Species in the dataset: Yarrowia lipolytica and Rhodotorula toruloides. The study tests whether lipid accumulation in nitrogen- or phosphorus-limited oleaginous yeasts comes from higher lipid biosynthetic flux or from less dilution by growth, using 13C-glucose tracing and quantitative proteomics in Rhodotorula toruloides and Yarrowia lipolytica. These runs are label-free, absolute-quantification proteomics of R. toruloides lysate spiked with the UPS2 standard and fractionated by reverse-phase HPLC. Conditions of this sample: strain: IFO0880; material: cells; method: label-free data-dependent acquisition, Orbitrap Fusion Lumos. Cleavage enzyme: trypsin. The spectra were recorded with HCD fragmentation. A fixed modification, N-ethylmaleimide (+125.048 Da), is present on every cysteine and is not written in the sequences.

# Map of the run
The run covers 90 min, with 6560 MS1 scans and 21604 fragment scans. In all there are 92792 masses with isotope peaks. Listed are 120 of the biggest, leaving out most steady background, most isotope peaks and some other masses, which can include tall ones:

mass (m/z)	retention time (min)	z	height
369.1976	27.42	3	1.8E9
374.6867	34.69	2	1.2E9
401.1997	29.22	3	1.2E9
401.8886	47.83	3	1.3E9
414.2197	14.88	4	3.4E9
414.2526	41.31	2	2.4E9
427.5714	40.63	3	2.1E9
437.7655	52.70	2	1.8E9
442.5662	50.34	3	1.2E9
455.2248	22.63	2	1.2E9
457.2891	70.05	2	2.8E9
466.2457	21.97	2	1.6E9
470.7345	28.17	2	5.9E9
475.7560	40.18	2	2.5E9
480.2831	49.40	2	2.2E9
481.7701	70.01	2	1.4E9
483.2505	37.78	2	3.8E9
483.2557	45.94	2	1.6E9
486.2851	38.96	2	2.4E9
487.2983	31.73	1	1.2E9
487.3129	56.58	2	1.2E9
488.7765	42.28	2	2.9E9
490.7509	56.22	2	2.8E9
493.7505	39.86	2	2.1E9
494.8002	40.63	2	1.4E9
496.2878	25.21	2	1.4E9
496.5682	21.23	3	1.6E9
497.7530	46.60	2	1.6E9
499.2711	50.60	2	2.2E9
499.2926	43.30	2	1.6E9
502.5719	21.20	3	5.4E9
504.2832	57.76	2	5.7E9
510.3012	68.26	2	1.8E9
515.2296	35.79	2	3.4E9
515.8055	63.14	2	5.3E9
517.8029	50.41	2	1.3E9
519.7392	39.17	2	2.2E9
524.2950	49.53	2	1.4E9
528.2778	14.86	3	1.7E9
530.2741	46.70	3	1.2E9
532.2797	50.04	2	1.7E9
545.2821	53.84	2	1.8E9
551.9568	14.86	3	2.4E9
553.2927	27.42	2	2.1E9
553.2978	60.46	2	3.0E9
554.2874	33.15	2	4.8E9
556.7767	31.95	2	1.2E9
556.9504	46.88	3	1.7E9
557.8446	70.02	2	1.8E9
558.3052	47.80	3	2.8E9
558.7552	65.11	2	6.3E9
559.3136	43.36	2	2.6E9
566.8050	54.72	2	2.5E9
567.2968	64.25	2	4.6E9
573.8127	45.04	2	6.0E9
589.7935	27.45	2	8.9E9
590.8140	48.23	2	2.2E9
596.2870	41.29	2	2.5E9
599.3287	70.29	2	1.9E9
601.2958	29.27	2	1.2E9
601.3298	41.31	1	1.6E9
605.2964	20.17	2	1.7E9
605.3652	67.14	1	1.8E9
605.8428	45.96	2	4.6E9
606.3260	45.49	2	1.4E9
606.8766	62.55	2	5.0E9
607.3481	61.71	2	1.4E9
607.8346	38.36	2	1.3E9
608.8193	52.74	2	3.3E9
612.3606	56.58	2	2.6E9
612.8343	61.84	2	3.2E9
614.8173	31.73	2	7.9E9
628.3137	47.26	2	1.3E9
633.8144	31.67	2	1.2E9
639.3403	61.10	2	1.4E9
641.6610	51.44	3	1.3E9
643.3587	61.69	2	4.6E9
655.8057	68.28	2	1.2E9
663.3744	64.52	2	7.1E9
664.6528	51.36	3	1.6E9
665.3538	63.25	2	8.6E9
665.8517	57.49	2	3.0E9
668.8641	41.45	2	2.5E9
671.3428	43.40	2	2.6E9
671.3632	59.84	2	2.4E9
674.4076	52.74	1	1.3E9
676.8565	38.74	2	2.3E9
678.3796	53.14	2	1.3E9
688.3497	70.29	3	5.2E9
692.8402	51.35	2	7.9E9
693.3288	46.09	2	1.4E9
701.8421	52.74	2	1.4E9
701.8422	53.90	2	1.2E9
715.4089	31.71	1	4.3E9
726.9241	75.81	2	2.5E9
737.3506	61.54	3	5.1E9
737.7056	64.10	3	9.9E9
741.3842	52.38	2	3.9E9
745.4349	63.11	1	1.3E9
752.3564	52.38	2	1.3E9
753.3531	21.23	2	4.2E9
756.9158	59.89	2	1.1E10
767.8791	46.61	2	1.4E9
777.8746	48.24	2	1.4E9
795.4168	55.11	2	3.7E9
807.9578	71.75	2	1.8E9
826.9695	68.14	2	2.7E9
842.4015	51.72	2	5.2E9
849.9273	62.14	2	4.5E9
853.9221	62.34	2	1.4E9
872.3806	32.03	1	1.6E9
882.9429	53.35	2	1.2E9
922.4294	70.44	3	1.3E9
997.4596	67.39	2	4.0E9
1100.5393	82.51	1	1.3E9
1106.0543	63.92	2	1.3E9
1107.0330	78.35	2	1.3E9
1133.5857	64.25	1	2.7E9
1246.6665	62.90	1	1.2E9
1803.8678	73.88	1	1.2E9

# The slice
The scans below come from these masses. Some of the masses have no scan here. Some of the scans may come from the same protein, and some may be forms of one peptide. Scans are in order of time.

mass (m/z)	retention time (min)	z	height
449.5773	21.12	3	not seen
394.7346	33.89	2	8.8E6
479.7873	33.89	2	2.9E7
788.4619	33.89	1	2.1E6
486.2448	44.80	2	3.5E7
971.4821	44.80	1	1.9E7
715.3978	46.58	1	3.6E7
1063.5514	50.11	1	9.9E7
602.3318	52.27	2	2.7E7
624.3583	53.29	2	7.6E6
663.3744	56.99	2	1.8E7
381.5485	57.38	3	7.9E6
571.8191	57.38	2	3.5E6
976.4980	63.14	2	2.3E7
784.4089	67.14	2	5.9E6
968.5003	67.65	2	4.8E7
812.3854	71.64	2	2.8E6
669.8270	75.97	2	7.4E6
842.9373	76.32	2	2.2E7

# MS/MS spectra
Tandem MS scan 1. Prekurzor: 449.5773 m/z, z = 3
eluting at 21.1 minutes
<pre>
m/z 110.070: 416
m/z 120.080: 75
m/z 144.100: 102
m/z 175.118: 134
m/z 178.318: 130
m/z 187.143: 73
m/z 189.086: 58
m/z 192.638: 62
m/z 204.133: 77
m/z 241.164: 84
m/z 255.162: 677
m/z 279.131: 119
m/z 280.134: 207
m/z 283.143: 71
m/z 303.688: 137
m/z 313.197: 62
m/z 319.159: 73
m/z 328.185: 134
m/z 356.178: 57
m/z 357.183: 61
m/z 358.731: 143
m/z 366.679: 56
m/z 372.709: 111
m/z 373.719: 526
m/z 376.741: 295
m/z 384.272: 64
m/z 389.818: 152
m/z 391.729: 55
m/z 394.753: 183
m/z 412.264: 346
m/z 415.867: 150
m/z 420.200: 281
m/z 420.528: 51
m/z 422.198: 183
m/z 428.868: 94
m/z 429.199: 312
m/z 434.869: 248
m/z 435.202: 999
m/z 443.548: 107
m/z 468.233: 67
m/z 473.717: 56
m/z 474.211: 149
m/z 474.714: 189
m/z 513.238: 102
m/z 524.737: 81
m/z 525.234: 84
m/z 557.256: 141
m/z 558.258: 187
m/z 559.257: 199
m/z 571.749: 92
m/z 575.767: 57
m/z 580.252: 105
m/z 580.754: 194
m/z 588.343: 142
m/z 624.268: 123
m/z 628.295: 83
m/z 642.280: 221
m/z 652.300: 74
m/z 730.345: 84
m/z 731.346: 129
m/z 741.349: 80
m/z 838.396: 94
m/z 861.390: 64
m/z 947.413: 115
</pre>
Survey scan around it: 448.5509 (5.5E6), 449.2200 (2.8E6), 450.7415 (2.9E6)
Ions assigned: y2 +GK (204.13); y3 +N[Deamidated] (319.16); y5 +GH (513.24); y6 +E (642.28); y7 +V (741.35); y8 +P (838.40); y9²⁺ +P (468.23); b3 +GRV (313.20); b4 +V (412.26); b5²⁺ +P (255.16); b6²⁺ +P (303.69); y6-H2O (624.27); a4 (384.27); imm H (110.07)
Top hit: GRVVPPVEGHN[Deamidated]GK [likely, 80%]

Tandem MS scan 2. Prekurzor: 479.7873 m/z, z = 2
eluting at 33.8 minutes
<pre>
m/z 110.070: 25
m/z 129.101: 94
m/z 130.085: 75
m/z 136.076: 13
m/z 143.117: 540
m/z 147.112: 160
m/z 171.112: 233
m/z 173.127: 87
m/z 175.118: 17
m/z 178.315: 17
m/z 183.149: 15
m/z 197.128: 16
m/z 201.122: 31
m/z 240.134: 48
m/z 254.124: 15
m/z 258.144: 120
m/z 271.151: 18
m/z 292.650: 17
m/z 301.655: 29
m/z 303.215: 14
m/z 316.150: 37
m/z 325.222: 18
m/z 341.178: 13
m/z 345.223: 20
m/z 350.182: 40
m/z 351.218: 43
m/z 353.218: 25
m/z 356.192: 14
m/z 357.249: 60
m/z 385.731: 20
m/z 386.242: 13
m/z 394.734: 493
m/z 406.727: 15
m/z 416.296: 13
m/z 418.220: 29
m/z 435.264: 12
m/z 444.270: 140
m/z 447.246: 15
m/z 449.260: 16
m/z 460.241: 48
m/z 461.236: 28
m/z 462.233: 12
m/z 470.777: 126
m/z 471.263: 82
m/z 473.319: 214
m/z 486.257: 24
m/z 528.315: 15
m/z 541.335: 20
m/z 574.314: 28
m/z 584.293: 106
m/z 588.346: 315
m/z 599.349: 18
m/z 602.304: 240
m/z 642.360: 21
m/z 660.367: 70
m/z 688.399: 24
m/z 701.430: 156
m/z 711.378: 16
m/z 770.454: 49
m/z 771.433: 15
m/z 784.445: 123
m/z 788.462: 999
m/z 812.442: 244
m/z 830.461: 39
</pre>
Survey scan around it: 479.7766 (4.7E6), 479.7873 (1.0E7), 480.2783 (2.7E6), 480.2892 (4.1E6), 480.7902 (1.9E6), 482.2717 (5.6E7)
Ions assigned: y1 +K (147.11); y2 +R (303.22); y3 +L (416.30); y4 +G (473.32); y5 +D (588.35); y6 +L (701.43); y6²⁺ (351.22); y7 +S (788.46); y7²⁺ (394.73); y8²⁺ +V (444.27); b2 +AV (171.11); b3 +S (258.14); b5 +LD (486.26); y1-H2O (129.10); y1-NH3 (130.09); y7-H2O (770.45); y7-NH3 (771.43); y7-H2O²⁺ (385.73); y8-H2O²⁺ (435.26); b3-H2O (240.13); b4-H2O (353.22); a2 (143.12); precursor-H2O²⁺ (470.78); internal-SL-CO (173.13); internal-SL (201.12); internal-SLD (316.15)
Top hit: AVSLDGLRK [near certain, 99%]

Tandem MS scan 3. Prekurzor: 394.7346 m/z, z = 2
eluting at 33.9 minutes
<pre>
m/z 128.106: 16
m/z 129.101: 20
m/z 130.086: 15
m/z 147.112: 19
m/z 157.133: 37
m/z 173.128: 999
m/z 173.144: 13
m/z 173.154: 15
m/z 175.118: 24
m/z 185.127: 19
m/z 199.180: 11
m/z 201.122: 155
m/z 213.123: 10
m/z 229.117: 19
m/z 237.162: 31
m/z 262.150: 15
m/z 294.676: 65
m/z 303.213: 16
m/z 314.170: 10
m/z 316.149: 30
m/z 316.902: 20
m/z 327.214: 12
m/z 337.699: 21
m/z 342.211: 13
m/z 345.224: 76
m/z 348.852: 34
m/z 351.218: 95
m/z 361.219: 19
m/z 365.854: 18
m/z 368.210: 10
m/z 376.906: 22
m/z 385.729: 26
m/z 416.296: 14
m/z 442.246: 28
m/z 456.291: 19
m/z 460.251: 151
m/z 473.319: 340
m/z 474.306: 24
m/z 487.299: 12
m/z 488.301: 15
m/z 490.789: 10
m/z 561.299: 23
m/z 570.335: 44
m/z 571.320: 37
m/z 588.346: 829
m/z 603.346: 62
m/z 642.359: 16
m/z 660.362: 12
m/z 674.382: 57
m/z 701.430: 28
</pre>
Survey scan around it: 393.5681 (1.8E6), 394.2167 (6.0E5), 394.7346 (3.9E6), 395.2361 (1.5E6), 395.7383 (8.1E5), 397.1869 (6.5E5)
Relative to scan 2, the neutral mass is about 170.11 Da lighter. The two peak together, so the shorter may have broken off the longer in the ion source. The peaks in common include scan 2's y1, y2, y3, y4, y5, y6 and y6²⁺. Moved by the same mass: that scan's b5 to 316.15 (b3 here).
Ions assigned: y1 +K (147.11); y2 +R (303.21); y3 +L (416.30); y4 +G (473.32); y4²⁺ (237.16); y5 +D (588.35); y5²⁺ (294.68); y6 +L (701.43); y6²⁺ (351.22); b2 +SL (201.12); b3 +D (316.15); b6 +GLR (642.36); y1-H2O (129.10); y1-NH3 (130.09); y4-NH3 (456.29); y5-H2O (570.34); y5-NH3 (571.32); y6-H2O²⁺ (342.21); a2 (173.13); precursor-H2O²⁺ (385.73); internal-LD (229.12); internal-GLR (327.21)
Top hit: SLDGLRK [very likely, 95%]

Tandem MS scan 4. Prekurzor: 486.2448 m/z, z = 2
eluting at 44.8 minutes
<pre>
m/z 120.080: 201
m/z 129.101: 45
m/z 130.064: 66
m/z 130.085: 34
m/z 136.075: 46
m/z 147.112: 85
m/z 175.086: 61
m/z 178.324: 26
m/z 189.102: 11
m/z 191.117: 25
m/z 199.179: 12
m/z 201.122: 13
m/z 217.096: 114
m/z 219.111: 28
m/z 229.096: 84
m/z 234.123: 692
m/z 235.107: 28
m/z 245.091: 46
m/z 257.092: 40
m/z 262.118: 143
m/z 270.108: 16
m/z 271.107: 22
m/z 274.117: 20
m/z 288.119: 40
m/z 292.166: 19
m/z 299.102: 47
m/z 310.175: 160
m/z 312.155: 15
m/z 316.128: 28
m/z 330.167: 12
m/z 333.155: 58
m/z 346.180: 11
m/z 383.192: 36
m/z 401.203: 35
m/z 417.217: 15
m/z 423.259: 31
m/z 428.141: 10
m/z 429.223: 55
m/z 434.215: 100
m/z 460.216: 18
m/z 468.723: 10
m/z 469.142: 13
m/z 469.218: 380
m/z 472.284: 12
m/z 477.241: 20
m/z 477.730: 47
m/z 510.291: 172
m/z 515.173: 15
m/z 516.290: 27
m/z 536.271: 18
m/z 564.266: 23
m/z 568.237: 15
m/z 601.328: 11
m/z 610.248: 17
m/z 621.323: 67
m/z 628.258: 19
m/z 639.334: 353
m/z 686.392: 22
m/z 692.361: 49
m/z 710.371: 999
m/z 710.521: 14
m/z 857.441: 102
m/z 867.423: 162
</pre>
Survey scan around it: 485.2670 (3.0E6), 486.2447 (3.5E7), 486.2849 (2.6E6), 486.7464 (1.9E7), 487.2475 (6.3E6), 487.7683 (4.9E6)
Ions assigned: y1 +K (147.11); y2 +Y (310.18); y3 +L (423.26); y4 +S (510.29); y5 +E (639.33); y6 +A (710.37); y7 +F (857.44); y7²⁺ (429.22); b2 +NF (262.12); b3 +A (333.16); y1-H2O (129.10); y1-NH3 (130.09); y2-H2O (292.17); y5-H2O (621.32); y6-H2O (692.36); b2-NH3 (245.09); b3-NH3 (316.13); a2 (234.12); precursor-H2O²⁺ (477.24); precursor-NH3²⁺ (477.73); internal-FA-CO (191.12); internal-SL (201.12); internal-FA (219.11); internal-AES-H2O (270.11); internal-AES (288.12); internal-ESL-H2O (312.16); internal-ESL (330.17); internal-AESL (401.20); imm F (120.08); imm Y (136.08)
Top hit: NFAESLYK [near certain, 99%]

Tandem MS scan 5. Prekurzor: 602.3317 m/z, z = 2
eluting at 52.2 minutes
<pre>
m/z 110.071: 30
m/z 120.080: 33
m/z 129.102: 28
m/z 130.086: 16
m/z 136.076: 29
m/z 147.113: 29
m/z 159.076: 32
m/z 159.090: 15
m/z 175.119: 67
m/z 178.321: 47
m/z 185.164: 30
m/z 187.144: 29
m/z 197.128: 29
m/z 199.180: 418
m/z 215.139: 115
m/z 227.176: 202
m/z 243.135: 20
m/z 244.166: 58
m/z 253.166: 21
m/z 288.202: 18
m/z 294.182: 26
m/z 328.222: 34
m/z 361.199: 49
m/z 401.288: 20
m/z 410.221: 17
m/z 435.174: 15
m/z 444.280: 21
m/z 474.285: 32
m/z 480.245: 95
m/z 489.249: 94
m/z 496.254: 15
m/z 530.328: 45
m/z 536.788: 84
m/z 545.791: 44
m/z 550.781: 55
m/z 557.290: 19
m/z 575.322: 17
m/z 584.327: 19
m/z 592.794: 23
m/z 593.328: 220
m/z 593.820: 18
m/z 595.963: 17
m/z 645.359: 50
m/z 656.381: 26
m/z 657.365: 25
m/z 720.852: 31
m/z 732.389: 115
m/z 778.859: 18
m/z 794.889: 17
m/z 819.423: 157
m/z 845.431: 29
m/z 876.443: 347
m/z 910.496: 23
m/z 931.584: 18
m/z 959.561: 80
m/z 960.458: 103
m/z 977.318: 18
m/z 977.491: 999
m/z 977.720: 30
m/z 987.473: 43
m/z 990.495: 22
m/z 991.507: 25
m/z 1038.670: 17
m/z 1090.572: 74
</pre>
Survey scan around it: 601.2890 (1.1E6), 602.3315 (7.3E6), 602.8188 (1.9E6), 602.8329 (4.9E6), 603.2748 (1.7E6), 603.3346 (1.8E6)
Ions assigned: y1 +R (175.12); y2 +I (288.20); y3 +L (401.29); y4 +E (530.33); y5 +D (645.36); y6 +S (732.39); y7 +S (819.42); y8 +G (876.44); y9 +T (977.49); y9²⁺ (489.25); y10 +L (1090.57); y10²⁺ (545.79); b2 +LL (227.18); b3 +T (328.22); y9-NH3 (960.46); y9-H2O²⁺ (480.25); y10-H2O²⁺ (536.79); a2 (199.18); precursor-H2O²⁺ (593.33); precursor-NH3²⁺ (593.82); internal-TG (159.08); internal-LT-CO (187.14); internal-LT-H2O (197.13); internal-LT (215.14); internal-EL (243.14)
Top hit: LLTGSSDELIR [near certain, 99%]

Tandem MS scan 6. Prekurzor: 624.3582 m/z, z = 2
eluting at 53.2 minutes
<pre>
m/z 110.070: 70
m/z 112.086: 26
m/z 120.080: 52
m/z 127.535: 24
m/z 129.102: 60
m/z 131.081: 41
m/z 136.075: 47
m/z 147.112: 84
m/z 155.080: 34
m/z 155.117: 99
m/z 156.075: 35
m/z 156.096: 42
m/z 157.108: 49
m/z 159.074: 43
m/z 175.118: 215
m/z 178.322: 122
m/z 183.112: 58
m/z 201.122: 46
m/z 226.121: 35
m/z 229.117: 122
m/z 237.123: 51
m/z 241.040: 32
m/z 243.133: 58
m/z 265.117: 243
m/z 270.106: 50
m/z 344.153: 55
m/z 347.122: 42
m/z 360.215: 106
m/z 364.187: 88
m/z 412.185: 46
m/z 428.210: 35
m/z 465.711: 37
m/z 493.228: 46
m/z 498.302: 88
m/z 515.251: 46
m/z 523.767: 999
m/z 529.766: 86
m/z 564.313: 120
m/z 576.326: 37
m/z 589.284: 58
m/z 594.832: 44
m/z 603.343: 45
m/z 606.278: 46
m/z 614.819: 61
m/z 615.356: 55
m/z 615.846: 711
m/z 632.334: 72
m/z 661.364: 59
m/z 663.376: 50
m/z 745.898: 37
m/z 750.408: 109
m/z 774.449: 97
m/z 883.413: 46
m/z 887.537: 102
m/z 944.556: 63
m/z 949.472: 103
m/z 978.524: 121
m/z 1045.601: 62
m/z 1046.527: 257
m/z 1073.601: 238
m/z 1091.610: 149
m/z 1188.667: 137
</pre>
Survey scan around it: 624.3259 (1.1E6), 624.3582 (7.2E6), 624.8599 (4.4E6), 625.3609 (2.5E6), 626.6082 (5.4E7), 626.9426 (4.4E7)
Ions assigned: y1 +R (175.12); y6 (750.41); y8 +VE (978.52); y9 +I (1091.61); b4 (498.30); b5 +Y (661.36); b6 +I (774.45); b7 +L (887.54); b8 +G (944.56); b9 +E (1073.60); y1-H2O (157.11); y3-NH3 (344.15); a9 (1045.60); precursor-H2O²⁺ (615.36); precursor-NH3²⁺ (615.85); imm R-NH3 (112.09); imm Y (136.08)
Top hit: RIVEYILGER [near certain, 99%]

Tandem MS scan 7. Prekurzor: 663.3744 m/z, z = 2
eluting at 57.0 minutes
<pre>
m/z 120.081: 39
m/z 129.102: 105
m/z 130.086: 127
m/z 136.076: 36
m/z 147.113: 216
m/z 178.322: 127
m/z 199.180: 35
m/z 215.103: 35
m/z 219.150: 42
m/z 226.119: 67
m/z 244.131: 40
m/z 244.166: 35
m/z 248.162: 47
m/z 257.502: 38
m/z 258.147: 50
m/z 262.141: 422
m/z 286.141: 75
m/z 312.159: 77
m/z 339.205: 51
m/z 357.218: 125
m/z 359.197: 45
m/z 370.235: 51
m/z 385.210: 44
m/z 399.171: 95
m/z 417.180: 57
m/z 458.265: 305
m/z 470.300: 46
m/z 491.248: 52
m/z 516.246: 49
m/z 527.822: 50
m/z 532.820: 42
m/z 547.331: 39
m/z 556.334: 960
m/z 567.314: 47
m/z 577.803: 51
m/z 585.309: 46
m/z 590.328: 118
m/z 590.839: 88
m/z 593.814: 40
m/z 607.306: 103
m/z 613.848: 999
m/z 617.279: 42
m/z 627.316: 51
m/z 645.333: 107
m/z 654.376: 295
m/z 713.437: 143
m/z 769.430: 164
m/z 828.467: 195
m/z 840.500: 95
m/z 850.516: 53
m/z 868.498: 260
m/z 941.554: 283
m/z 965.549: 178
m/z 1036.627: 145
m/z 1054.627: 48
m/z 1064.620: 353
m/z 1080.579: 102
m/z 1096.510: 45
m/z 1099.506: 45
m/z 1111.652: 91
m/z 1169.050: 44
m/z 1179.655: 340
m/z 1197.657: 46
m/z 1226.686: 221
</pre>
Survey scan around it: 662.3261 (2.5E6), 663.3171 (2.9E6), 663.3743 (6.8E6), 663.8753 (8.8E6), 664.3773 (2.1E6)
Ions assigned: none
Top hit: not identified

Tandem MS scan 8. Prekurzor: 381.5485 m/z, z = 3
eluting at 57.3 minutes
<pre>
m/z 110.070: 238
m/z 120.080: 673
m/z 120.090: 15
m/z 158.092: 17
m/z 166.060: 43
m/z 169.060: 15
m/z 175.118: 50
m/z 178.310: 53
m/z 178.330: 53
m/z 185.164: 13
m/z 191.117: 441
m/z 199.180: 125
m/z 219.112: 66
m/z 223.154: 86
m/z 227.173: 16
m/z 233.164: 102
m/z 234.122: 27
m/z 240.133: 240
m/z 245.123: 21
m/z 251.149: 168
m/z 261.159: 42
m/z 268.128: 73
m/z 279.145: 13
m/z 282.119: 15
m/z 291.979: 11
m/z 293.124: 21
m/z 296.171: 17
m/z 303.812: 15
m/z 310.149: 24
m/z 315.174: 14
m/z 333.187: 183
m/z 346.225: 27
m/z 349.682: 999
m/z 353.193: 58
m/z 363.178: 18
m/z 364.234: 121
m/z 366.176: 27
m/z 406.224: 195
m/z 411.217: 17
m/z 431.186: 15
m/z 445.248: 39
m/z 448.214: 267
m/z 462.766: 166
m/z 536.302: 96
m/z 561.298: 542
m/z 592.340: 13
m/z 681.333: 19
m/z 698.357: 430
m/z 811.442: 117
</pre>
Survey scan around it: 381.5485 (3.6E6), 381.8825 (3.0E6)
Ions assigned: y1 +R (175.12); y3 +AS (333.19); y4 +D (448.21); y5 +L (561.30); y6 +H (698.36); y6²⁺ (349.68); y7 +I (811.44); y7²⁺ (406.22); y8²⁺ +L (462.77); y9²⁺ +F (536.30); b2 +AF (219.11); y1-NH3 (158.09); y2-NH3 (245.12); y3-H2O (315.17); y4-NH3 (431.19); y6-NH3 (681.33); a2 (191.12); internal-LI-CO (199.18); internal-IH-CO (223.15); internal-LI (227.17); internal-FL-CO (233.16); internal-IH (251.15); internal-FL (261.16); internal-LIH (364.23); internal-HLD (366.18); imm H (110.07); imm F (120.08)
Top hit: AFLIHLDASR [near certain, 99%]

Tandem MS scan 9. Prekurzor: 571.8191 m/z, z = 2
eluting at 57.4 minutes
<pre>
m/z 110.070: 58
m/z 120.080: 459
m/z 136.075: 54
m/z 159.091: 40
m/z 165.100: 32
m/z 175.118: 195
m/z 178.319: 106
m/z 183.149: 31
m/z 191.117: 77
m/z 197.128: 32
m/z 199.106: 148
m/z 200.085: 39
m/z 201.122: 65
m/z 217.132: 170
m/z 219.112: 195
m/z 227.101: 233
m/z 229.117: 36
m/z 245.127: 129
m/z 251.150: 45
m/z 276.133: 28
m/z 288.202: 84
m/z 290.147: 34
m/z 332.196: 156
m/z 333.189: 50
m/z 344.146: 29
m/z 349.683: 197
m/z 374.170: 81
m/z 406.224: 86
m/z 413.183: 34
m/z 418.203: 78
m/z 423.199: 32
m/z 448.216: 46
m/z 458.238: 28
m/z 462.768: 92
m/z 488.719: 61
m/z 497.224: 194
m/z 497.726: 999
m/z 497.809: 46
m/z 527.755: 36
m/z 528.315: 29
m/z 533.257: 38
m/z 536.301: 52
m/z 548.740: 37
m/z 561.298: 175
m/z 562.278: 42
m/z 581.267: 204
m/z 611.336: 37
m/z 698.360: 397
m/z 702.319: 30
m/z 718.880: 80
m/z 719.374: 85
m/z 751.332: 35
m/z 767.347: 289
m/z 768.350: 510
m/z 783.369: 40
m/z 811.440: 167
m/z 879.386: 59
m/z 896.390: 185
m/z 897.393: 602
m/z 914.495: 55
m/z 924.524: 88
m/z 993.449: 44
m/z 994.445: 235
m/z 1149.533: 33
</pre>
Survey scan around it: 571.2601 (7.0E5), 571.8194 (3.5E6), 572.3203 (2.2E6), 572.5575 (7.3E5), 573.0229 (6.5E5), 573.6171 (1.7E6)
Same neutral mass as scan 8, in a different charge state and at about the same time. Shared peaks include that scan's y4, y5, y6, y6²⁺, y7, y7²⁺, y8²⁺ and y9²⁺.
Ions assigned: y1 +R (175.12); y3 +AS (333.19); y4 +D (448.22); y5 +L (561.30); y6 +H (698.36); y6²⁺ (349.68); y7 +I (811.44); y7²⁺ (406.22); y8 +L (924.52); y8²⁺ (462.77); y9²⁺ +F (536.30); b2 +AF (219.11); b3 +L (332.20); y2-NH3 (245.13); a2 (191.12); imm H (110.07); imm F (120.08)
Top hit: AFLIHLDASR [near certain, 99%]

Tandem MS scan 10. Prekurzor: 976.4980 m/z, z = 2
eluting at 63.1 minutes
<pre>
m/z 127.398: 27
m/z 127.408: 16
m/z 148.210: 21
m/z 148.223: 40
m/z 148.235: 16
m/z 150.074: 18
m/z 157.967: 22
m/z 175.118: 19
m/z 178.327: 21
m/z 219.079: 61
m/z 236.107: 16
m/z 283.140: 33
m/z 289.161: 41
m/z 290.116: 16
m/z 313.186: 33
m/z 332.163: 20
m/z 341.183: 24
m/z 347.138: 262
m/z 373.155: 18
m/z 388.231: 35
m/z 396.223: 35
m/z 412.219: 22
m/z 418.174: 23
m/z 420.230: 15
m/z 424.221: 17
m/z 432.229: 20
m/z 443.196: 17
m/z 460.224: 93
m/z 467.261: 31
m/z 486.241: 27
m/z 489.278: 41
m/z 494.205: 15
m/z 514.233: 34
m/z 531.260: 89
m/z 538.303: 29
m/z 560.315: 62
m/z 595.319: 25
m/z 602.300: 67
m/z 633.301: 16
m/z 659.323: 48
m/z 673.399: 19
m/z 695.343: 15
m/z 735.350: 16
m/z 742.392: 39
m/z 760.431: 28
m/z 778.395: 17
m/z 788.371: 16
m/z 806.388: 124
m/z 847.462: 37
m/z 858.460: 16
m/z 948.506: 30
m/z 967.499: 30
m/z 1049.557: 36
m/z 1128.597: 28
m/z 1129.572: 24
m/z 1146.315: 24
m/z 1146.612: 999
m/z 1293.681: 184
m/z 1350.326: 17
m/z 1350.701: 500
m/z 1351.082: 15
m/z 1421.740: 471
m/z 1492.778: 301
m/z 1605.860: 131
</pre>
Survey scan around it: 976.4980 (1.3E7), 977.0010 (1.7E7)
Ions assigned: y1 +R (175.12); y2 +N (289.16); y3 +V (388.23); y4 +T (489.28); y5 +A (560.32); y6 +I (673.40); y7 +S (760.43); y8 +S (847.46); y9 +T (948.51); y10 +T (1049.56); y11 +P (1146.61); y12 +F (1293.68); y13 +G (1350.70); y14 +A (1421.74); y15 +A (1492.78); y16 +L (1605.86); b2 +M[Oxidation]A (219.08); b3 +Q (347.14); b4 +L (460.22); b5 +A (531.26); b6 +A (602.30); b7 +G (659.32); b8 +F (806.39); y11-H2O (1128.60); y17-H2O²⁺ (858.46); b3-CH4SO (283.14); b4-CH4SO (396.22); b4-NH3 (443.20); b5-CH4SO (467.26); b5-NH3 (514.23); b6-CH4SO (538.30); b7-CH4SO (595.32); b8-CH4SO (742.39); b8-H2O (788.37); a4 (432.23); a8 (778.40); precursor-H2O²⁺ (967.50); internal-AQL (313.19)
Top hit: M[Oxidation]AQLAAGFPTTSSIATVNR [near certain, 99%]

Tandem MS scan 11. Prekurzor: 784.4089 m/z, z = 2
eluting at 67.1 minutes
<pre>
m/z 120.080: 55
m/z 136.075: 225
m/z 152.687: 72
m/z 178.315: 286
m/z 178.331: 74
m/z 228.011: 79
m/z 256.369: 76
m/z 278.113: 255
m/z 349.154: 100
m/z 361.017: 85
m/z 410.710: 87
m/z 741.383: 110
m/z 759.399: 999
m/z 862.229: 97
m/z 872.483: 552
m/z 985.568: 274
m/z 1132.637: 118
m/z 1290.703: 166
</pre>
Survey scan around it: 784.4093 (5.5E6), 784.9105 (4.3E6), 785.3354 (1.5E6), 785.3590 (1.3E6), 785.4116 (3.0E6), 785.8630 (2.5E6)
Ions assigned: y8 (759.40); y9 +L (872.48); y10 +I (985.57); y11 +F (1132.64); y13 +AS (1290.70); b2 +YN (278.11); b3 +A (349.15); y8-H2O (741.38); imm F (120.08); imm Y (136.08)
Top hit: YNASFILPVSSANGK [very likely, 90%]

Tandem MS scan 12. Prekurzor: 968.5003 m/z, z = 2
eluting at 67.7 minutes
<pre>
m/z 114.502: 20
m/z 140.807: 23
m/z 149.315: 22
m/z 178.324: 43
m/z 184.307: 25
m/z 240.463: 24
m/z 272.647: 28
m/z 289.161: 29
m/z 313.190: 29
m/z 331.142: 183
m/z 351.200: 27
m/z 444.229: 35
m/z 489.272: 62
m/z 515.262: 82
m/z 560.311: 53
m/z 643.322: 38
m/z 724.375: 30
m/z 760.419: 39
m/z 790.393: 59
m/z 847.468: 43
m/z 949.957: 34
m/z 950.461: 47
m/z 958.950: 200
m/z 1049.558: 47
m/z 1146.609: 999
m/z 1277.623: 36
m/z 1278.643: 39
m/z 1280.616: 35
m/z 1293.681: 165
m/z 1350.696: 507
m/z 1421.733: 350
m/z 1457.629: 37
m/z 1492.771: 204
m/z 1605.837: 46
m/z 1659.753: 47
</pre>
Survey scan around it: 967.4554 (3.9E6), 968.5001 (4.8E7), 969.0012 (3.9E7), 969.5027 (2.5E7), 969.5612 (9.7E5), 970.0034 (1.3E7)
Relative to scan 10, this peptide measures about 16.00 Da lighter. Recurring here: scan 10's y8, y10, y11, y12, y13, y14, y15 and y16. Shifted by that mass: that scan's b3 to 331.14, b4 to 444.23, b5 to 515.26, b7 to 643.32, b8 to 790.39.
Ions assigned: y2 +NR (289.16); y4 +TV (489.27); y5 +A (560.31); y7 +SI (760.42); y8 +S (847.47); y10 +TT (1049.56); y11 +P (1146.61); y12 +F (1293.68); y13 +G (1350.70); y14 +A (1421.73); y15 +A (1492.77); y16 +L (1605.84); b3 +MAQ (331.14); b4 +L (444.23); b5 +A (515.26); b7 +AG (643.32); b8 +F (790.39)
Top hit: MAQLAAGFPTTSSIATVNR [near certain, 99%]

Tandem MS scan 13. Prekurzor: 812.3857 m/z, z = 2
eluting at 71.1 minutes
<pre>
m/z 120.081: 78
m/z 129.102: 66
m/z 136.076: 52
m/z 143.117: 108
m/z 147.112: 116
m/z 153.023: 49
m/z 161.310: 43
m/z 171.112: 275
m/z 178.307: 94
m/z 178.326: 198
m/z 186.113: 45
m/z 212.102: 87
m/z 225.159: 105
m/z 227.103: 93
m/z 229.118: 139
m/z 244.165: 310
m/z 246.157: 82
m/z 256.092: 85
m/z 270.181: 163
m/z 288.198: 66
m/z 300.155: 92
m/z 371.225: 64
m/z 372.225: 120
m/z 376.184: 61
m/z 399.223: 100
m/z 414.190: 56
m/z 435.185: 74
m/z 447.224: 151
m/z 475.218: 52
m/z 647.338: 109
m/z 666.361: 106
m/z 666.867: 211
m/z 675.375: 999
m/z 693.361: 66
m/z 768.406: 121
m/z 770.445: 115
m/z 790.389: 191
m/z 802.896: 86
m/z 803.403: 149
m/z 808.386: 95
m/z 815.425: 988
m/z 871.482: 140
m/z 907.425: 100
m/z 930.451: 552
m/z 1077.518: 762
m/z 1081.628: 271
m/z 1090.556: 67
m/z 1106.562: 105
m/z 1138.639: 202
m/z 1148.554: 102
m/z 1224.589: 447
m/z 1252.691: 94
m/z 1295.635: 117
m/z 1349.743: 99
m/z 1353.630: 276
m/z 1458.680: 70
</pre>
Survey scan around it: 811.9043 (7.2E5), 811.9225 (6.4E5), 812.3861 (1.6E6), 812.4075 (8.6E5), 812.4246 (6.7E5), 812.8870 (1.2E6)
Ions assigned: y1 +K (147.11); y3 +PQ (372.23); y8 (907.43); y10 +GL (1077.52); y11 +A (1148.55); y12 +F (1295.64); b4 (475.22); b8 (803.40); y1-H2O (129.10); b14-H2O (1458.68); a2 (171.11); a3 (300.16); a4 (447.22); precursor-H2O²⁺ (802.90); imm F (120.08)
Top hit: TPEFAGLSAFDDPQK with an M+1 precursor [near certain, 98%]

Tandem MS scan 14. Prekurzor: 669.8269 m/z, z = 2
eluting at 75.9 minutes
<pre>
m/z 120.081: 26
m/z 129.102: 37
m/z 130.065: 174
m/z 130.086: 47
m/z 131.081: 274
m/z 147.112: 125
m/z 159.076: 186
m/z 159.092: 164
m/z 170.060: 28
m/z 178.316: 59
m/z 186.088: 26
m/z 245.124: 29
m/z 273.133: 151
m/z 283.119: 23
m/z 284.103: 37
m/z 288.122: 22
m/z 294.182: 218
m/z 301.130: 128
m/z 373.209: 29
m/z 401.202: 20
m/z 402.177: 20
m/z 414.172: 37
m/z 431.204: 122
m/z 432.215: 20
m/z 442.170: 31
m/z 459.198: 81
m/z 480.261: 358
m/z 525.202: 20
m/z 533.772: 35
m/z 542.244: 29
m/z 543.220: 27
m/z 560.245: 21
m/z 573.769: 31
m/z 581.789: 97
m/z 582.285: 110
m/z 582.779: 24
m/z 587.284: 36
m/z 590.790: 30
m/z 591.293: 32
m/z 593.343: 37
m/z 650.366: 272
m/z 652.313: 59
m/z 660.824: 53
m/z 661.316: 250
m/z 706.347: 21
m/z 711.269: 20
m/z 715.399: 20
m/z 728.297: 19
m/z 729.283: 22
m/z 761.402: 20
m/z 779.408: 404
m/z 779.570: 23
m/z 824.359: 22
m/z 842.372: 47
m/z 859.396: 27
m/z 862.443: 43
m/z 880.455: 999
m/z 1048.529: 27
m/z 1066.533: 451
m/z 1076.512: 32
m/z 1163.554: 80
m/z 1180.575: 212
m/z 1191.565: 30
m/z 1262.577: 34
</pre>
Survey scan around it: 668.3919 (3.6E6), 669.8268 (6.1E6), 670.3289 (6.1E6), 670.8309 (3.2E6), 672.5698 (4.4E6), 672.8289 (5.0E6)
Ions assigned: y1 +K (147.11); y2 +F (294.18); y3 +W (480.26); y4 +I (593.34); y5 +G (650.37); y6 +E (779.41); y7 +T (880.46); y8 +W (1066.53); y8²⁺ (533.77); y9 +N (1180.58); y9²⁺ (590.79); b2 +SA (159.08); b4 +NW (459.20); b5 +T (560.25); b8 +EGI (859.40); y1-H2O (129.10); y1-NH3 (130.09); y6-H2O (761.40); y7-H2O (862.44); y7-NH3²⁺ (432.22); y8-H2O (1048.53); y9-NH3 (1163.55); y9-H2O²⁺ (581.79); y9-NH3²⁺ (582.29); b4-NH3 (442.17); b5-NH3 (543.22); b7-H2O (728.30); b7-NH3 (729.28); b8-NH3 (842.37); a2 (131.08); a3 (245.12); a4 (431.20); precursor-H2O²⁺ (660.82); precursor-NH3²⁺ (661.32); internal-AN (186.09); internal-NW-CO (273.13); internal-NW (301.13); internal-TEGI (401.20); internal-NWT (402.18); imm F (120.08); imm W (159.09); y9²⁺+i (591.29)
Top hit: SANWTEGIWFK [near certain, 99%]

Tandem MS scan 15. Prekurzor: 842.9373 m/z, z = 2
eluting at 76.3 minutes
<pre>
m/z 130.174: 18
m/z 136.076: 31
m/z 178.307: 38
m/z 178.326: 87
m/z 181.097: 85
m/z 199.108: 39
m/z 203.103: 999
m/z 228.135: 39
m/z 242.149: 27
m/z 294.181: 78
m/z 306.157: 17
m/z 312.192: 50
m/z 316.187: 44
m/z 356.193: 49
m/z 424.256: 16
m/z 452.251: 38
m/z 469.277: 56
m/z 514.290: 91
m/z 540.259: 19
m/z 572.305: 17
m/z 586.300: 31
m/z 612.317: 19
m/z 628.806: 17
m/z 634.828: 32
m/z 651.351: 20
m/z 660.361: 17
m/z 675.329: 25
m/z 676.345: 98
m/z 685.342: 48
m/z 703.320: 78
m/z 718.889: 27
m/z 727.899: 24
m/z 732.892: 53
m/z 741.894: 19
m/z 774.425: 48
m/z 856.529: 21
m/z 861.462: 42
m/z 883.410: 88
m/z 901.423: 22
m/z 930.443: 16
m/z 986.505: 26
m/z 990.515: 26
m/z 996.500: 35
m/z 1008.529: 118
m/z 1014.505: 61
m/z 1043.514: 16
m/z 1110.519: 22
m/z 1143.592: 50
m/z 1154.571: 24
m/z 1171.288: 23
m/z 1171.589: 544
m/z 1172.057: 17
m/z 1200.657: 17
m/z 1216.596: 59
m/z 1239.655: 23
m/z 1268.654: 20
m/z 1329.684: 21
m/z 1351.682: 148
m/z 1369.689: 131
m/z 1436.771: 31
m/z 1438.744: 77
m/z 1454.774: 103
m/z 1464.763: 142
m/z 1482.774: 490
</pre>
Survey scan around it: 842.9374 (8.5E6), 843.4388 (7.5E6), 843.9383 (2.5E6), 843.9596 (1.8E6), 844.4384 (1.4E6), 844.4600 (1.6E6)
Ions assigned: y2 +PS (203.10); y3 +L (316.19); y5 +PT (514.29); y11 (1216.60); y12 +L (1329.68); b3 +GAI (242.15); b4 +N (356.19); b5 +L (469.28); b8 +PAH (774.43); b9 +S (861.46); b10 +F (1008.53); b11 +Y (1171.59); b11²⁺ (586.30); b12 +P (1268.65); b12²⁺ (634.83); b13 +T (1369.69); b13²⁺ (685.34); b14 +L (1482.77); b14²⁺ (741.89); b5-NH3 (452.25); b10-H2O (990.52); b11-NH3 (1154.57); b13-H2O (1351.68); b13-H2O²⁺ (676.35); b14-H2O (1464.76); b14-H2O²⁺ (732.89); a11 (1143.59); a14 (1454.77); internal-PT-H2O (181.10); internal-PT (199.11); internal-IN (228.14); internal-PTL-H2O (294.18); internal-PAH (306.16); internal-PTL (312.19); internal-PAHSF (540.26); internal-PAHSFY (703.32); imm Y (136.08)
Top hit: GAINLPAHSFYPTLPS [near certain, 99%]

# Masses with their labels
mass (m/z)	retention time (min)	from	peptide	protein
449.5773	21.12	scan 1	GRVVPPVEGHN[Deamidated]GK (uncertain)	Nrap protein-domain containing protein (A0A0K3C608), if the peptide is right
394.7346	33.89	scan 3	SLDGLRK	Nrap protein-domain containing protein (A0A0K3C608)
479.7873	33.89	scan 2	AVSLDGLRK	Nrap protein-domain containing protein (A0A0K3C608)
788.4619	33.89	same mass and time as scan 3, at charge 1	SLDGLRK	Nrap protein-domain containing protein (A0A0K3C608)
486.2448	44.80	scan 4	NFAESLYK	26S proteasome regulatory subunit N7 (A0A511KBA3)
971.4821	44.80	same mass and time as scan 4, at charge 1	NFAESLYK	26S proteasome regulatory subunit N7 (A0A511KBA3)
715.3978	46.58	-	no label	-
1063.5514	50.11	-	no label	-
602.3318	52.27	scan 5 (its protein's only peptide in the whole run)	LLTGSSDELIR	WD40-repeat-containing domain protein (A0A2T0A4U2) (rests on one peptide)
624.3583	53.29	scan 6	RIVEYILGER	Nrap protein-domain containing protein (A0A0K3C608)
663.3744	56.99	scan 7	no label	-
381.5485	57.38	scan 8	AFLIHLDASR	Nrap protein-domain containing protein (A0A0K3C608)
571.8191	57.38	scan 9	AFLIHLDASR	Nrap protein-domain containing protein (A0A0K3C608)
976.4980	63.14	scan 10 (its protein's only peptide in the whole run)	M[Oxidation]AQLAAGFPTTSSIATVNR	RHTO0S02e14972g1_1 (A0A061AK10) (rests on one peptide)
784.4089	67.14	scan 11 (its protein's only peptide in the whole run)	YNASFILPVSSANGK	Phospholipid/glycerol acyltransferase domain-containing protein (A0A2T0A4C3) (rests on one peptide)
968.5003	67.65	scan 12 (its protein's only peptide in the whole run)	MAQLAAGFPTTSSIATVNR	RHTO0S02e14972g1_1 (A0A061AK10) (rests on one peptide)
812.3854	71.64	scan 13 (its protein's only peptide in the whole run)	TPEFAGLSAFDDPQK with an M+1 precursor	Uncharacterized protein (A0A0K3CMB3) (rests on one peptide)
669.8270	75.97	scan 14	SANWTEGIWFK	Nrap protein-domain containing protein (A0A0K3C608)
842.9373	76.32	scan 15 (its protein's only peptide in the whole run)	GAINLPAHSFYPTLPS	Rhodanese-like domain-containing protein (A0A2S9ZVR6) (rests on one peptide)

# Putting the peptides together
- Scans 2, 3, 6, 8, 9 and 14: 5 peptides of Nrap protein-domain containing protein (FGENESH: predicted gene_2.164, A0A0K3C608). These scans cover residues 231-239, 517-527, 750-759 and 1165-1174 of its 1308 residues. Scan 1 may belong here too.